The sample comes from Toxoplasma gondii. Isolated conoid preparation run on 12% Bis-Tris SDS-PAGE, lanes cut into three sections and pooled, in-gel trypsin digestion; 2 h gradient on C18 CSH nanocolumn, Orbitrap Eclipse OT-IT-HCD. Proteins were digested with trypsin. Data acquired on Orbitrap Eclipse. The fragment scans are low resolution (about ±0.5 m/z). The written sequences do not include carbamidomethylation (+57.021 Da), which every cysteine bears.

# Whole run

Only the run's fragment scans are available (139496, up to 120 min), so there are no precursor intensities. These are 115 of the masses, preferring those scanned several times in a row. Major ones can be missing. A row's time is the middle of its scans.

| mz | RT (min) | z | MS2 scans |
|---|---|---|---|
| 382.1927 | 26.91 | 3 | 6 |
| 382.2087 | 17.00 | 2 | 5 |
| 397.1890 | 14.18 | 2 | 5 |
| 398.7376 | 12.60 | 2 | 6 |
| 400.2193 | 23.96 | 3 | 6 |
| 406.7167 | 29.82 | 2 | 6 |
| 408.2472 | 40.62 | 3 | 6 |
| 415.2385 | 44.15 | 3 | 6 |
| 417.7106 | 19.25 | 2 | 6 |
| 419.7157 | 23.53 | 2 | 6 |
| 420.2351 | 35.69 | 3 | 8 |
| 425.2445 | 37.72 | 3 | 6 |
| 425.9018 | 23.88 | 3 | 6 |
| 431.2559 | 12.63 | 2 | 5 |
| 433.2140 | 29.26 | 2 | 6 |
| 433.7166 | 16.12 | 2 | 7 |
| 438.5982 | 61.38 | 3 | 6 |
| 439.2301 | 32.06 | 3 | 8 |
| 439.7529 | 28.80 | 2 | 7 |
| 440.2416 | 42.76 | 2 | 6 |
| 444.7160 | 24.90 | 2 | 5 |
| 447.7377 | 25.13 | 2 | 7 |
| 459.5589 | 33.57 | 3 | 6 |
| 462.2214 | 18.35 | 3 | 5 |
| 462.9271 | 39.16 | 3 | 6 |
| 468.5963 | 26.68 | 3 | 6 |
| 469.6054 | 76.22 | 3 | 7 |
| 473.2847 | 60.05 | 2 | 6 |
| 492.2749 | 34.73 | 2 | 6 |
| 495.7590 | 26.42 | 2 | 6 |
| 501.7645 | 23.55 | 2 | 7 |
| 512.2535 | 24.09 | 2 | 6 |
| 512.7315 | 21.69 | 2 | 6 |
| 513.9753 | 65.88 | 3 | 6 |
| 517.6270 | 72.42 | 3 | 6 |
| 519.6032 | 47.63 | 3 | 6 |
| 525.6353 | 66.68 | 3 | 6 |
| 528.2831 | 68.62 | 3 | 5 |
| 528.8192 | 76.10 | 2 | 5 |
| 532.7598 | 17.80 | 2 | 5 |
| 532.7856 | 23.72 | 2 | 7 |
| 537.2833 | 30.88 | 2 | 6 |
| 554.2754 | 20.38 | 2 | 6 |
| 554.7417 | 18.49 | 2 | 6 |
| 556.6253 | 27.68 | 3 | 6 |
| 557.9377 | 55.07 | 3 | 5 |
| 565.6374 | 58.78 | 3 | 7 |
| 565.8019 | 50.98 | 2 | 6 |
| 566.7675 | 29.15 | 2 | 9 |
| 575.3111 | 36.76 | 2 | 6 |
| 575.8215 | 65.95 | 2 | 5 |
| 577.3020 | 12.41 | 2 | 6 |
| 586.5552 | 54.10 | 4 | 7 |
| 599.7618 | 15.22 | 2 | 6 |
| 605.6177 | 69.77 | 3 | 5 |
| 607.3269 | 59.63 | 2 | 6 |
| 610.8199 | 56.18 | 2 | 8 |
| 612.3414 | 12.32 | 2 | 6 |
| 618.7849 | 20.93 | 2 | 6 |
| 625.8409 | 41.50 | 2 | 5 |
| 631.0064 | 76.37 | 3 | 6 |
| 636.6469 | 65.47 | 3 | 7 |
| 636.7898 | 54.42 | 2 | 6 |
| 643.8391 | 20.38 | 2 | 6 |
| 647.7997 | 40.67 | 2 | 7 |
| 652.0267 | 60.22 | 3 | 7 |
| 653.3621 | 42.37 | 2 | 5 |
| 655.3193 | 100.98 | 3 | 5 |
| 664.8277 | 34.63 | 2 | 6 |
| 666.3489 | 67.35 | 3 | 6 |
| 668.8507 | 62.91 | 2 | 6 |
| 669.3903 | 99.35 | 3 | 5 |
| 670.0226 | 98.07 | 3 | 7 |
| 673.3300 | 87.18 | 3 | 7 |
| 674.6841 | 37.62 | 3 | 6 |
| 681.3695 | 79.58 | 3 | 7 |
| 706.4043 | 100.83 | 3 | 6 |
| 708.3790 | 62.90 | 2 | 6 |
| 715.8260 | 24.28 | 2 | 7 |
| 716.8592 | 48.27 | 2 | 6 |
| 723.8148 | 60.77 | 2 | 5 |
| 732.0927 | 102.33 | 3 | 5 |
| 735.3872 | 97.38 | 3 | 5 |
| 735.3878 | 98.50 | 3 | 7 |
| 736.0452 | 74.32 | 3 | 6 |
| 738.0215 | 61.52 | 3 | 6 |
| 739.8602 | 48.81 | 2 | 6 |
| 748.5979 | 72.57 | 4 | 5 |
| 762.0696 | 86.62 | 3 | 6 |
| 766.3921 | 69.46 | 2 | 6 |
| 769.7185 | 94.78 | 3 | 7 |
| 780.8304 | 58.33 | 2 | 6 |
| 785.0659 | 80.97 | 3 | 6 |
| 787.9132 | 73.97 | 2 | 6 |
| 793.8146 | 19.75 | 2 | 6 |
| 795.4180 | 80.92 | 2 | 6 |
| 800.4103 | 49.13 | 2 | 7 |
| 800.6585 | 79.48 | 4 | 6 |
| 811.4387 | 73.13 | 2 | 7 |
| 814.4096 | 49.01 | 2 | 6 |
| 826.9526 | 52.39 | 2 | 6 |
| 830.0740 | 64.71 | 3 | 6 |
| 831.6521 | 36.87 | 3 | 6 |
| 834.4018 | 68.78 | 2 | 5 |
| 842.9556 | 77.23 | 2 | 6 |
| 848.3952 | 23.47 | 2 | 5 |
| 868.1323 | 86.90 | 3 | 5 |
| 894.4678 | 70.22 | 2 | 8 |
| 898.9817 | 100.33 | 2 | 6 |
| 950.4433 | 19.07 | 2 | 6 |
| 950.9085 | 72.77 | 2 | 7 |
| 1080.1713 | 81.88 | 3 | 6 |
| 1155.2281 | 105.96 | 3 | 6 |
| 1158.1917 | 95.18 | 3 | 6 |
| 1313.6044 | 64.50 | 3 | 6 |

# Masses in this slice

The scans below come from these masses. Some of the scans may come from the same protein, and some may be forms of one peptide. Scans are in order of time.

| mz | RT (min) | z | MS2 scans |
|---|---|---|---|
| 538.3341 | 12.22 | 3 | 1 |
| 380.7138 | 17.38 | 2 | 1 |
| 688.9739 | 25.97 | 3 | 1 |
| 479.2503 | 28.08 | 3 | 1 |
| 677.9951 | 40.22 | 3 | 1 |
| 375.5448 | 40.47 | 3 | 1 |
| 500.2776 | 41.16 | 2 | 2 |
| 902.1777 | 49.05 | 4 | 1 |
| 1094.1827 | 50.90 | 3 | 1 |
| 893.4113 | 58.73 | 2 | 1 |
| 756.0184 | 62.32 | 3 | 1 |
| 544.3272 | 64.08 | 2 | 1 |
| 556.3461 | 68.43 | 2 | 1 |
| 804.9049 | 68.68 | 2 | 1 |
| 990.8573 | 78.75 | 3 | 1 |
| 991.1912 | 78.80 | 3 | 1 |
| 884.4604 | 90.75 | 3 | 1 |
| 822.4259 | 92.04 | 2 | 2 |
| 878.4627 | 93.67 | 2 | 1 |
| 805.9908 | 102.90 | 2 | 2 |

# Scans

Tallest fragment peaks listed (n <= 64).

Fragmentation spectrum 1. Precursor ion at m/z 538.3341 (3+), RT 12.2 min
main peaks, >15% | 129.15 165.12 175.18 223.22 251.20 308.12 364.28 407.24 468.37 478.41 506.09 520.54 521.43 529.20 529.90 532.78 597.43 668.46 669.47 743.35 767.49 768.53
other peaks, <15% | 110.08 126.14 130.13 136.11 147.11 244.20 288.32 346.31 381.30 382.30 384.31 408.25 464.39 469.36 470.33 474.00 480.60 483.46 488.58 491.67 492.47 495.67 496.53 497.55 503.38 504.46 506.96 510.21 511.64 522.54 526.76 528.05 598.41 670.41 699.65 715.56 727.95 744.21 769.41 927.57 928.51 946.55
Match: no reliable match

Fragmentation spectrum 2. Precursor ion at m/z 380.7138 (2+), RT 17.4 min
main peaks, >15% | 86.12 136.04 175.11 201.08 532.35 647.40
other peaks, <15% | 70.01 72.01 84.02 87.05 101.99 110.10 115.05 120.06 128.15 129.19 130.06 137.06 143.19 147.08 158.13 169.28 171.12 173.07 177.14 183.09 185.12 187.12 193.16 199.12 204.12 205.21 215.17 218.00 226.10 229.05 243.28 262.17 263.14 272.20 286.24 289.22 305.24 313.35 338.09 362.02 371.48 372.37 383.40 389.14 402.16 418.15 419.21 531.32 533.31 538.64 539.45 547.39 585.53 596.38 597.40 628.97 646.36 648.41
Match: none found

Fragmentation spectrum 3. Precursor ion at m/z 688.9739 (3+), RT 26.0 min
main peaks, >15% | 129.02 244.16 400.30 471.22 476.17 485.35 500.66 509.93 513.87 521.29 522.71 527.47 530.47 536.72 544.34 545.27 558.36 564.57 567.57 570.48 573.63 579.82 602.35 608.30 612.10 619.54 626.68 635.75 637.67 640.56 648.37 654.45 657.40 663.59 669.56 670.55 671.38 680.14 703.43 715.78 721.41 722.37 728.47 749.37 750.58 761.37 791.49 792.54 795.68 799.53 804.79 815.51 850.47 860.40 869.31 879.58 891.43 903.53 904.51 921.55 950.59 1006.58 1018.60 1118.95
Match: M(ox)HAAGGEETSGAASALSQAM(ox)R (secure)
From: ICE family protease (Caspase) p20 domain-containing protein (TGME49_278975, S8ESH8)
Assigned peaks:
521.29  y4
608.30  y5
721.41  y6
879.58  y8
950.59  y9
791.49  y16(2+)
670.55  b7
799.53  b8
400.30  b8(2+)
522.71  b11(2+)
558.36  b12(2+)
637.67  b14(2+)
703.43  y6-H2O
485.35  b10-H2O(2+)
513.87  b11-H2O(2+)
722.37  y6 13C

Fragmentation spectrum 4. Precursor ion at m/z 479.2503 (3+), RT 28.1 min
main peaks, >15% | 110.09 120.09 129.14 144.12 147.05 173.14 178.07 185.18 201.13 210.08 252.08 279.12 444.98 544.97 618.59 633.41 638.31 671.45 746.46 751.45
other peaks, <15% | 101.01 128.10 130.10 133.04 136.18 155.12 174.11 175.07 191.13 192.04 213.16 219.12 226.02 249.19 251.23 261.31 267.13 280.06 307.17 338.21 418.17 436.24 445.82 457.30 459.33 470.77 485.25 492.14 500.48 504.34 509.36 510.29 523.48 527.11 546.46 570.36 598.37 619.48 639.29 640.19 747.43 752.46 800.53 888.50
Match: AFEANRLQDLMK (probable)
From: ICE family protease (Caspase) p20 domain-containing protein (TGME49_278975, S8ESH8)
Assigned peaks:
147.05  y1
509.36  y8(2+)
544.97  y9(2+)
219.12  b2
210.08  b4(2+)
523.48  b9(2+)
129.14  y1-H2O
500.48  y8-H2O(2+)
201.13  b2-H2O
191.13  a2
120.09  immonium F

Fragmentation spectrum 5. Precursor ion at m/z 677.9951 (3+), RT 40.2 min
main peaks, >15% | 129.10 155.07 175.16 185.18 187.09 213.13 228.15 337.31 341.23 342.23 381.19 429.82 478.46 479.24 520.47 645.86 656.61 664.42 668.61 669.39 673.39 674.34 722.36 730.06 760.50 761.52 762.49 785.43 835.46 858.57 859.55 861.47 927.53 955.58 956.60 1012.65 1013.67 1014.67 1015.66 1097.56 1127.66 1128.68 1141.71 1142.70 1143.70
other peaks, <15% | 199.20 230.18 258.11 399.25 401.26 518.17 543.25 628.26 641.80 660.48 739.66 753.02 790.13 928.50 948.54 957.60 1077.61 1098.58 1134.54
Match: GRPCVGASLSGETSPGACLR (probable)
From: ICE family protease (Caspase) p20 domain-containing protein (TGME49_278975, S8ESH8)
Assigned peaks:
175.16  y1
673.39  y6
337.31  y6(2+)
760.50  y7
1134.54  y11
785.43  b8
861.47  y8 or y17(2+)
674.34  y6 13C

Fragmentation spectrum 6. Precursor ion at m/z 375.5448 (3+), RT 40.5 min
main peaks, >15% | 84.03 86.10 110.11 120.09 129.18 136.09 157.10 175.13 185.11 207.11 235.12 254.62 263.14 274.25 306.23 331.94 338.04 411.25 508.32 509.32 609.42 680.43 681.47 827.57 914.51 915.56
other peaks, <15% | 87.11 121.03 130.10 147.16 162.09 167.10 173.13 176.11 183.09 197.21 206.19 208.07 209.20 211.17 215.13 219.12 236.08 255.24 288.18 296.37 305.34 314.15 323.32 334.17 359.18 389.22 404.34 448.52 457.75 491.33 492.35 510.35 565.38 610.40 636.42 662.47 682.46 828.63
Match: LPSFATPHVR (secure)
From: ICE family protease (Caspase) p20 domain-containing protein (TGME49_278975, S8ESH8)
Assigned peaks:
175.13  y1
274.25  y2
411.25  y3
206.19  y3(2+)
508.32  y4
609.42  y5
305.34  y5(2+)
680.43  y6
827.57  y7
914.51  y8
457.75  y8(2+)
211.17  b2
157.10  y1-H2O
491.33  y4-NH3
296.37  y5-H2O(2+)
183.09  a2
86.10  immonium L/I
110.11  immonium H
120.09  immonium F
509.32  y4 13C
610.40  y5 13C
681.47  y6 13C
828.63  y7 13C

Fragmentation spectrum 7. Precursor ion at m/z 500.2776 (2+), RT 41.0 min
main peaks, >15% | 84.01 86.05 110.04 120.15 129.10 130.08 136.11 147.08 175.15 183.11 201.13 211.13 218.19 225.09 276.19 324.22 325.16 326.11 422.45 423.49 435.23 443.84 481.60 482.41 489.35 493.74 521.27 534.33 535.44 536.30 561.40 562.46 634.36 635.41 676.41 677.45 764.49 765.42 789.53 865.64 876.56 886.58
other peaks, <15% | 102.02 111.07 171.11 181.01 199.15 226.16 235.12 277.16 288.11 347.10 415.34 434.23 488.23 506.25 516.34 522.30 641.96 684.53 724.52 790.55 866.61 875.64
Match: LPLDAVDTR (secure)
From: Transmembrane protein (TGME49_236870, S8EW90)
Assigned peaks:
175.15  y1
276.19  y2
561.40  y5
676.41  y6
789.53  y7
886.58  y8
443.84  y8(2+)
211.13  b2
324.22  b3
724.52  b7
183.11  a2
677.45  y6 13C
790.55  y7 13C

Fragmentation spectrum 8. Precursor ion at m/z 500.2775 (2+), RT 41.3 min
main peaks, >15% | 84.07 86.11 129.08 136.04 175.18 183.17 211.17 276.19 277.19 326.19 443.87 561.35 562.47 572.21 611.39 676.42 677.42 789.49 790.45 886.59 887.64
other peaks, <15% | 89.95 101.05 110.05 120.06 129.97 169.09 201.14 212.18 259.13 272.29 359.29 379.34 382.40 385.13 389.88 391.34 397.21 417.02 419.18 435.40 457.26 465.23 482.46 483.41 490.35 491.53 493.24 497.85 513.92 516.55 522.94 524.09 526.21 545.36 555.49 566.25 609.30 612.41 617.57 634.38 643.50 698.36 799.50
Same precursor as scan 7 and at about the same time. The peaks in common include scan 7's b2, y1, y2, y5, y6, y7, y8 and y8(2+).
Match: LPLDAVDTR (secure)
From: Transmembrane protein (TGME49_236870, S8EW90)
Assigned peaks:
175.18  y1
276.19  y2
391.34  y3
490.35  y4
561.35  y5
676.42  y6
789.49  y7
886.59  y8
443.87  y8(2+)
211.17  b2
493.24  b5-NH3
183.17  a2
562.47  y5 13C
677.42  y6 13C
790.45  y7 13C
887.64  y8 13C

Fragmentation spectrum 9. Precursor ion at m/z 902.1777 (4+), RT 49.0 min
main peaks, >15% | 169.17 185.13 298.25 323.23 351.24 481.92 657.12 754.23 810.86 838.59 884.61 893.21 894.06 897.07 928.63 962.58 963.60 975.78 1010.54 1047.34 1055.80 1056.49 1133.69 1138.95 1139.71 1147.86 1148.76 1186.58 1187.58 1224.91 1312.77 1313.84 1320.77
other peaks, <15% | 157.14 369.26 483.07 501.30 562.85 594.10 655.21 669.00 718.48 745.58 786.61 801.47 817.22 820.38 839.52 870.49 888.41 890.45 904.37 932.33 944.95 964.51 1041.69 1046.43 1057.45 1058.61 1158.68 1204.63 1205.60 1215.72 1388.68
Match: SPQAVSSRPLCHPATSWSCPSPGPVPSSAEQTSR (probable)
From: ICE family protease (Caspase) p20 domain-containing protein (TGME49_278975, S8ESH8)
Assigned peaks:
962.58  y9
481.92  y9(2+)
1158.68  y11
1215.72  y12
1312.77  y13
185.13  b2
1320.77  b12
932.33  b17(2+)
975.78  b18(2+)
1055.80  b19(2+)
1147.86  b21(2+)
1224.91  b23(2+)
657.12  y13(2+) or b7
963.60  y9 13C
1313.84  y13 13C

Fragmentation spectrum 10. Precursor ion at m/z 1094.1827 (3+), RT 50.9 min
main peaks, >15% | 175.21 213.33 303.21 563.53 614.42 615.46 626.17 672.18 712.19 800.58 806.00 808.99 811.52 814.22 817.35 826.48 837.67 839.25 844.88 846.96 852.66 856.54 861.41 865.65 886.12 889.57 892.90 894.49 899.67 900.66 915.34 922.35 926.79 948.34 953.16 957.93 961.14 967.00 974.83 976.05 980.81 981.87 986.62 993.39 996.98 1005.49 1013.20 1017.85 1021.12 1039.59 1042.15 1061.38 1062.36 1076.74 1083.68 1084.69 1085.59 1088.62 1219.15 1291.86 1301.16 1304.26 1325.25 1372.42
Match: VLEPVHADSKEEELDDDEDESVSVPVDKR (secure)
From: Transmembrane protein (TGME49_236870, S8EW90)
Assigned peaks:
175.21  y1
303.21  y2
614.42  y5
800.58  y7
899.67  y8
986.62  y9
1372.42  y24(2+)
915.34  y24(3+)
980.81  y26(3+)
1061.38  y28(3+)
213.33  b2
861.41  b8
1076.74  b10
1083.68  b19(2+)
922.35  b25(3+)
837.67  b15-H2O(2+)
1325.25  b24-H2O(2+)
948.34  b9 or y25(3+)
1088.62  precursor-H2O(3+)
615.46  y5 13C

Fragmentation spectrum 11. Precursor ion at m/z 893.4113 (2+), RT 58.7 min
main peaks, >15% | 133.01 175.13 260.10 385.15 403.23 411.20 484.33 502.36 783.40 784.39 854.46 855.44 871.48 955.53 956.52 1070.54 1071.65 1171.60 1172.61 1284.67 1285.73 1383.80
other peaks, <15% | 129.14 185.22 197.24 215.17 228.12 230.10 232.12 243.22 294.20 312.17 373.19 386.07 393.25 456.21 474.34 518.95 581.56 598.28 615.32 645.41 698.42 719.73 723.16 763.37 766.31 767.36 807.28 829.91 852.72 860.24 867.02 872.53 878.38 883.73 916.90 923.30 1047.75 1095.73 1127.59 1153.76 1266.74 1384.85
Match: EICVLTDTAPSTCYR (secure)
From: ICE family protease (Caspase) p20 domain-containing protein (TGME49_278975, S8ESH8)
Assigned peaks:
175.13  y1
783.40  y6
854.46  y7
955.53  y8
1070.54  y9
1171.60  y10
1284.67  y11
1383.80  y12
243.22  b2
403.23  b3
502.36  b4
615.32  b5
766.31  y6-NH3
1266.74  y11-H2O
385.15  b3-H2O
484.33  b4-H2O
698.42  b6-H2O
215.17  a2
474.34  a4
386.07  b3-H2O 13C
784.39  y6 13C
855.44  y7 13C
956.52  y8 13C
1071.65  y9 13C
1172.61  y10 13C
1285.73  y11 13C
1384.85  y12 13C

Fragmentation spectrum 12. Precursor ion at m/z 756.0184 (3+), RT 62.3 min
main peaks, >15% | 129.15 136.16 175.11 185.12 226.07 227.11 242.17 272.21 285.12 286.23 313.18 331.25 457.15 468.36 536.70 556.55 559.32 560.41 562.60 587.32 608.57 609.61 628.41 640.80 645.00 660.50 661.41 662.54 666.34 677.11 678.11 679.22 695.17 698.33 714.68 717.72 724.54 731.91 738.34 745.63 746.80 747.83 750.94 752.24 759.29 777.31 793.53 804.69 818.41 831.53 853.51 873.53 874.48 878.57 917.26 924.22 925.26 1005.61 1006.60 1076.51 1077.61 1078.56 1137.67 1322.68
Match: DGSAFVAEPQCVSSGIPQSSSR (probable)
From: ICE family protease (Caspase) p20 domain-containing protein (TGME49_278975, S8ESH8)
Assigned peaks:
175.11  y1
661.41  y6
831.53  y8
1005.61  y10
745.63  y14(2+)
331.25  b4
777.31  b8
746.80  b15(2+)
242.17  b3-H2O
313.18  b4-H2O
559.32  b6-H2O
662.54  y6 13C
1006.60  y10 13C

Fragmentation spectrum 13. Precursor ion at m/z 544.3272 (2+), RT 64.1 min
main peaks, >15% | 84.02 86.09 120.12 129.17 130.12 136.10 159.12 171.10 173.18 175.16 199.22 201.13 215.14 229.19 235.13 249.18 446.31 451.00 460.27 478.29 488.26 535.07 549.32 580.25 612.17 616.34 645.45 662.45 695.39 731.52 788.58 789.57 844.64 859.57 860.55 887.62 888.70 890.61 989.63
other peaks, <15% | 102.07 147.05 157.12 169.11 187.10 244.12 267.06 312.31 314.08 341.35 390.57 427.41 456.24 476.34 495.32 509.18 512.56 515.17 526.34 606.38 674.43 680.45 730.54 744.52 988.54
Match: SIVGSVVGTLR (secure)
From: Uncharacterized protein (TGME49_230190, A0A125YZ05)
Assigned peaks:
175.16  y1
446.31  y4
731.52  y7
788.58  y8
887.62  y9
201.13  b2
157.12  y1-H2O
173.18  a2
86.09  immonium L/I
789.57  y8 13C
888.70  y9 13C

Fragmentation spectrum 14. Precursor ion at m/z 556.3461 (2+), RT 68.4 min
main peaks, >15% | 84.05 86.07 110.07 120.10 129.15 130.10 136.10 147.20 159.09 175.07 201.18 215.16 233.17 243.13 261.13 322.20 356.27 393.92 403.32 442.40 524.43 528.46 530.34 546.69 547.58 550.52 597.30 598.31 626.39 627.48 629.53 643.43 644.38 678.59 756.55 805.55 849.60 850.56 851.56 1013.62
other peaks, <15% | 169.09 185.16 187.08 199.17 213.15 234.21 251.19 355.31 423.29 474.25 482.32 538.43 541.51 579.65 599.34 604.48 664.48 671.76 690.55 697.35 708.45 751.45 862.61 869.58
Match: no confident match

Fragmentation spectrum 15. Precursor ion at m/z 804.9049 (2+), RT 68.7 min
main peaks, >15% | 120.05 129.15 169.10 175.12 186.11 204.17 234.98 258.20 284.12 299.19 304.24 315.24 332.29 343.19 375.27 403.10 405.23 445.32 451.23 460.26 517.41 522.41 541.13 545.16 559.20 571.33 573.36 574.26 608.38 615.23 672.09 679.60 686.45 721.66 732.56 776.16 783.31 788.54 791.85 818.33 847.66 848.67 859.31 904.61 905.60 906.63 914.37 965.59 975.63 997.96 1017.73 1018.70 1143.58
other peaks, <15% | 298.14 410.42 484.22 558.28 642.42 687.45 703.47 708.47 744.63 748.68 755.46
Match: GQDGSFLGPAAYIQGK (secure)
From: ICE family protease (Caspase) p20 domain-containing protein (TGME49_278975, S8ESH8)
Assigned peaks:
204.17  y2
332.29  y3
608.38  y5
679.60  y6
847.66  y8
904.61  y9
1017.73  y10
186.11  b2
859.31  b9
129.15  y1-H2O
315.24  y3-NH3
732.56  y7-H2O
169.10  b2-NH3
284.12  b3-NH3
445.32  b5 or y4
120.05  immonium F
848.67  y8 13C
905.60  y9 13C

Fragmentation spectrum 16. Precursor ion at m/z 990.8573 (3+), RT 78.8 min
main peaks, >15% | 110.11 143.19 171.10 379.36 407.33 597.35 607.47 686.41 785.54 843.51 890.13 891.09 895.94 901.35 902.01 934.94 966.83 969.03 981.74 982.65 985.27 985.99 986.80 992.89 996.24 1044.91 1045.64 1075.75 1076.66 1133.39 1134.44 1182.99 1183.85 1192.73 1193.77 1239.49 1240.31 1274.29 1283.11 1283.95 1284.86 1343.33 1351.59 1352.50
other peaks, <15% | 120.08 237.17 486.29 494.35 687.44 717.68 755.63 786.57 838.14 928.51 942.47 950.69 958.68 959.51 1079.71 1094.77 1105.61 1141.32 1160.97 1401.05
Match: AVVHSLVDVDRLESEEPNPVVAELPTR (secure)
From: ICE family protease (Caspase) p20 domain-containing protein (TGME49_278975, S8ESH8)
Assigned peaks:
486.29  y4
686.41  y6
785.54  y7
981.74  y9
1192.73  y11
1075.75  y19(2+)
1133.39  y20(2+)
1182.99  y21(2+)
1239.49  y22(2+)
1283.11  y23(2+)
1351.59  y24(2+)
901.35  y24(3+)
1401.05  y25(2+)
171.10  b2
407.33  b4
494.35  b5
607.47  b6
890.13  b16(2+)
143.19  a2
379.36  a4
717.68  b13(2+) or y19(3+)
985.27  precursor-H2O(3+)
110.11  immonium H
687.44  y6 13C
786.57  y7 13C
982.65  y9 13C
1193.77  y11 13C

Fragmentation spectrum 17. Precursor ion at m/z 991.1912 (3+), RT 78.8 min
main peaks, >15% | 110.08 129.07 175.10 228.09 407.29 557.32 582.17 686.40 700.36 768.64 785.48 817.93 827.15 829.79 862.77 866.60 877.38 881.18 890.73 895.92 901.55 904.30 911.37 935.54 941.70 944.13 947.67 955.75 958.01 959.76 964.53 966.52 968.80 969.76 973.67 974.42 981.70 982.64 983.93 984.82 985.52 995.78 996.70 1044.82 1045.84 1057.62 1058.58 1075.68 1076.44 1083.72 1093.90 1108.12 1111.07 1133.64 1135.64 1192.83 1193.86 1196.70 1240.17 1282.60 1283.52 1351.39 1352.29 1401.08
Match: AVVHSLVDVDRLESEEPNPVVAELPTR via the M+1 peak (favoured)
From: ICE family protease (Caspase) p20 domain-containing protein (TGME49_278975, S8ESH8), if the peptide is right
Assigned peaks:
175.10  y1
686.40  y6
785.48  y7
981.70  y9
1192.83  y11
890.73  y16(2+)
968.80  y17(2+)
1075.68  y19(2+)
1282.60  y23(2+)
1351.39  y24(2+)
901.55  y24(3+)
1401.08  y25(2+)
407.29  b4
995.78  b18(2+)
1093.90  b20(2+)
866.60  y8-H2O
964.53  y9-NH3
110.08  immonium H
982.64  y9 13C
1193.86  y11 13C

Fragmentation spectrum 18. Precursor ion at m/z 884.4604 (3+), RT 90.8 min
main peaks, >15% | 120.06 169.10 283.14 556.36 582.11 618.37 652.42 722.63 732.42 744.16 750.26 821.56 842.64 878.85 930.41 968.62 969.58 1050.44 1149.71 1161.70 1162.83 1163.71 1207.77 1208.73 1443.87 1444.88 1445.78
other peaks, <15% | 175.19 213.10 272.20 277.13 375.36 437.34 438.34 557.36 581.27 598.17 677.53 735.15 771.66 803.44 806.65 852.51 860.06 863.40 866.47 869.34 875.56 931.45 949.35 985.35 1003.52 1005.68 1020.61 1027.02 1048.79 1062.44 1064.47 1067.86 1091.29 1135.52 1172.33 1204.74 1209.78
Match: HASFLPPAFPAAPGQPCTASFILPR via the M+1 peak (secure)
From: ICE family protease (Caspase) p20 domain-containing protein (TGME49_278975, S8ESH8)
Assigned peaks:
175.19  y1
272.20  y2
1161.70  y10
1443.87  y13
722.63  y13(2+)
556.36  b5
821.56  b8
968.62  b9
1207.77  b12
1003.52  b20(2+)
732.42  y6 or b7-H2O
803.44  y7 or b8-H2O
120.06  immonium F
969.58  b9 13C
1162.83  y10 13C
1444.88  y13 13C

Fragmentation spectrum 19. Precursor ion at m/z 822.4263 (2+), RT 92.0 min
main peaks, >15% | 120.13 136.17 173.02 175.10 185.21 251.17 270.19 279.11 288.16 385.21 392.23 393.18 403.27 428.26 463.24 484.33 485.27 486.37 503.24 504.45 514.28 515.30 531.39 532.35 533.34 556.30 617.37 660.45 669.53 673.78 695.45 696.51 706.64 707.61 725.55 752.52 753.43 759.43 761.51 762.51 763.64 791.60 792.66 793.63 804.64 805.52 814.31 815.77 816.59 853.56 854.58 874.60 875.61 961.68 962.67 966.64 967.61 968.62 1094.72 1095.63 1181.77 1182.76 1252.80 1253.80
Match: DYLASQLTGYPFLR (secure)
From: Uncharacterized protein (TGME49_230190, A0A125YZ05)
Assigned peaks:
175.10  y1
288.16  y2
695.45  y5
752.52  y6
853.56  y7
966.64  y8
1094.72  y9
1181.77  y10
1252.80  y11
279.11  b2
392.23  b3
463.24  b4
791.60  b7
270.19  y2-H2O
660.45  b6-H2O
251.17  a2
532.35  y4 or b5-H2O
120.13  immonium F
136.17  immonium Y
393.18  b3 13C
753.43  y6 13C
854.58  y7 13C
967.61  y8 13C

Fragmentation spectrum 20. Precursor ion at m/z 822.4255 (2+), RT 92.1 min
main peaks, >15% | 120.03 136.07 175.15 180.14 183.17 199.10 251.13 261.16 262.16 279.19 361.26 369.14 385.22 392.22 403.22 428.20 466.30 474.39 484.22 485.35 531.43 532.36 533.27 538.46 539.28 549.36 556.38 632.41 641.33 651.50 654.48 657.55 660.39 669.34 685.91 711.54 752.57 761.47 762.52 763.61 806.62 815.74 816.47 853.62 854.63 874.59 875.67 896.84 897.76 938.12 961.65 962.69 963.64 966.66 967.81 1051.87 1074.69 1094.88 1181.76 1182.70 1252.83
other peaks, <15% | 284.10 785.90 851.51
The same precursor as scan 19 and at about the same time. Recurring here: scan 19's b3, y1, y6, y7, y8, y9, y10 and y11.
Match: DYLASQLTGYPFLR (secure)
From: Uncharacterized protein (TGME49_230190, A0A125YZ05)
Assigned peaks:
175.15  y1
532.36  y4
752.57  y6
853.62  y7
966.66  y8
484.22  y8(2+)
1094.88  y9
1181.76  y10
1252.83  y11
279.19  b2
392.22  b3
261.16  b2-H2O
660.39  b6-H2O
874.59  b8-H2O
251.13  a2
120.03  immonium F
136.07  immonium Y
854.63  y7 13C
875.67  b8-H2O 13C
967.81  y8 13C

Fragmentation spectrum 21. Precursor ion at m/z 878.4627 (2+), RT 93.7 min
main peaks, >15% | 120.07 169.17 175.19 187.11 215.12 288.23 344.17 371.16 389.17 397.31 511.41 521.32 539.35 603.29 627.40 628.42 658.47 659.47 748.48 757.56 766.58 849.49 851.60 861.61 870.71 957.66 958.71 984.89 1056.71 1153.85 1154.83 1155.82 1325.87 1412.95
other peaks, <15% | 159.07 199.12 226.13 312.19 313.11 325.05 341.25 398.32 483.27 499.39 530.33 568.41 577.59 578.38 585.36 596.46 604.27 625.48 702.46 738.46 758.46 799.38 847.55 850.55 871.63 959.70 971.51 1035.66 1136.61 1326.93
Match: DVESGDPVSLVGALEIR (secure)
From: ICE family protease (Caspase) p20 domain-containing protein (TGME49_278975, S8ESH8)
Assigned peaks:
175.19  y1
288.23  y2
530.33  y4
658.47  y6
757.56  y7
870.71  y8
957.66  y9
1056.71  y10
1153.85  y11
577.59  y11(2+)
1325.87  y13
1412.95  y14
215.12  b2
344.17  b3
603.29  b6
799.38  b8
585.36  b6-H2O
187.11  a2
971.51  a10
758.46  y7 13C
871.63  y8 13C
958.71  y9 13C
1154.83  y11 13C
1326.93  y13 13C

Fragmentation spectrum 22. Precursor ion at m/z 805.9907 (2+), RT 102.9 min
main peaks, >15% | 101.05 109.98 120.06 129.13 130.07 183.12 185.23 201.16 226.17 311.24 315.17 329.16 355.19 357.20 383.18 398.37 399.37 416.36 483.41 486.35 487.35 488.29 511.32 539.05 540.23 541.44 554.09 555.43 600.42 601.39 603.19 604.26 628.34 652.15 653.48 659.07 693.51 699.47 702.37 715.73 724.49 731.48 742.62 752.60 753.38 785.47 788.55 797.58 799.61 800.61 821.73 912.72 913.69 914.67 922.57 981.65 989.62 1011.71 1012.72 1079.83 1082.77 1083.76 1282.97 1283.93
Match: SLQSLAVLPTDLLLK (secure)
From: Uncharacterized protein (TGME49_284040, S8F852)
Assigned peaks:
486.35  y4
601.39  y5
702.37  y6
799.61  y7
912.72  y8
1011.71  y9
1082.77  y10
1282.97  y12
201.16  b2
329.16  b3
416.36  b4
600.42  b6
699.47  b7
129.13  y1-H2O
355.19  y3-H2O
183.12  b2-H2O
311.24  b3-H2O
398.37  b4-H2O
511.32  b5-H2O
913.69  y8 13C
1012.72  y9 13C
1083.76  y10 13C
1283.93  y12 13C

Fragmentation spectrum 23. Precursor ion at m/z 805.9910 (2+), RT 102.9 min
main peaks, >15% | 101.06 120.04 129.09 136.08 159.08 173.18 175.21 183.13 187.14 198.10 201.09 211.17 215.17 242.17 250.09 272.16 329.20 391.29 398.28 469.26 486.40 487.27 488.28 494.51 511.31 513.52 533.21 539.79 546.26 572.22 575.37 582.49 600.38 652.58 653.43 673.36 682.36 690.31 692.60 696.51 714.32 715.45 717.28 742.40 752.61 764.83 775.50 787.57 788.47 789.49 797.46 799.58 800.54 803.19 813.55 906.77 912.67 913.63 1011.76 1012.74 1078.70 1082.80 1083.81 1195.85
The same precursor as scan 22 and at about the same time. Shared peaks include scan 22's b2, b3, b6, y4, y7, y8, y9 and y10.
Match: SLQSLAVLPTDLLLK (secure)
From: Uncharacterized protein (TGME49_284040, S8F852)
Assigned peaks:
486.40  y4
799.58  y7
912.67  y8
1011.76  y9
1082.80  y10
1195.85  y11
201.09  b2
329.20  b3
600.38  b6
129.09  y1-H2O
242.17  y2-H2O
391.29  y7-H2O(2+)
183.13  b2-H2O
398.28  b4-H2O
511.31  b5-H2O
582.49  b6-H2O
682.36  b7-NH3
173.18  a2
800.54  y7 13C
913.63  y8 13C
1012.74  y9 13C
1083.81  y10 13C

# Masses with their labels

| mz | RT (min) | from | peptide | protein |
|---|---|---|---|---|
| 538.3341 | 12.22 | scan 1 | unassigned | - |
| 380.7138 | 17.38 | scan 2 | unassigned | - |
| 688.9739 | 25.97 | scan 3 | M(ox)HAAGGEETSGAASALSQAM(ox)R | ICE family protease (Caspase) p20 domain-containing protein (S8ESH8) |
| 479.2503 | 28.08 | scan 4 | AFEANRLQDLMK | ICE family protease (Caspase) p20 domain-containing protein (S8ESH8) |
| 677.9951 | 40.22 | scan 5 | GRPCVGASLSGETSPGACLR | ICE family protease (Caspase) p20 domain-containing protein (S8ESH8) |
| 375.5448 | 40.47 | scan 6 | LPSFATPHVR | ICE family protease (Caspase) p20 domain-containing protein (S8ESH8) |
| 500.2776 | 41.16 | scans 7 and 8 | LPLDAVDTR | Transmembrane protein (S8EW90) |
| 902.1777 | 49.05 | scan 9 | SPQAVSSRPLCHPATSWSCPSPGPVPSSAEQTSR | ICE family protease (Caspase) p20 domain-containing protein (S8ESH8) |
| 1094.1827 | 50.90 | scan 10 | VLEPVHADSKEEELDDDEDESVSVPVDKR | Transmembrane protein (S8EW90) |
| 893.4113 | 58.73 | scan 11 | EICVLTDTAPSTCYR | ICE family protease (Caspase) p20 domain-containing protein (S8ESH8) |
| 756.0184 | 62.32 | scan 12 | DGSAFVAEPQCVSSGIPQSSSR | ICE family protease (Caspase) p20 domain-containing protein (S8ESH8) |
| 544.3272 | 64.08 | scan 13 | SIVGSVVGTLR | Uncharacterized protein (A0A125YZ05) |
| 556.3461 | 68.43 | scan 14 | unassigned | - |
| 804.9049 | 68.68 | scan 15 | GQDGSFLGPAAYIQGK | ICE family protease (Caspase) p20 domain-containing protein (S8ESH8) |
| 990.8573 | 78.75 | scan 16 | AVVHSLVDVDRLESEEPNPVVAELPTR | ICE family protease (Caspase) p20 domain-containing protein (S8ESH8) |
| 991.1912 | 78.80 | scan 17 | AVVHSLVDVDRLESEEPNPVVAELPTR via the M+1 peak (uncertain) | ICE family protease (Caspase) p20 domain-containing protein (S8ESH8), if the peptide is right |
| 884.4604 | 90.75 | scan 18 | HASFLPPAFPAAPGQPCTASFILPR via the M+1 peak | ICE family protease (Caspase) p20 domain-containing protein (S8ESH8) |
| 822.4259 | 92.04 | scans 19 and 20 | DYLASQLTGYPFLR | Uncharacterized protein (A0A125YZ05) |
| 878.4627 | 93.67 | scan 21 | DVESGDPVSLVGALEIR | ICE family protease (Caspase) p20 domain-containing protein (S8ESH8) |
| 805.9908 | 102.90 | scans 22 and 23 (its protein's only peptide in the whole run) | SLQSLAVLPTDLLLK | Uncharacterized protein (S8F852) (rests on one peptide) |

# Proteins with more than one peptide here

- Scans 3, 4, 5, 6, 9, 11, 12, 15, 16, 18 and 21: 11 peptides of ICE family protease (Caspase) p20 domain-containing protein (TGME49_278975, S8ESH8). These scans cover residues 176-209, 275-286, 339-360, 364-398, 454-468, 471-486, 501-521, 543-569, 624-640 and 888-907 of its 1344 residues. Scan 17 may belong here too.
- Scans 7, 8 and 10: 2 peptides of Transmembrane protein (TGME49_236870, S8EW90). These scans cover residues 100-128 and 135-143 of its 214 residues.
- Scans 13, 19 and 20: 2 peptides of Uncharacterized protein (TGME49_230190, A0A125YZ05). These scans cover residues 190-203 and 268-278 of its 290 residues.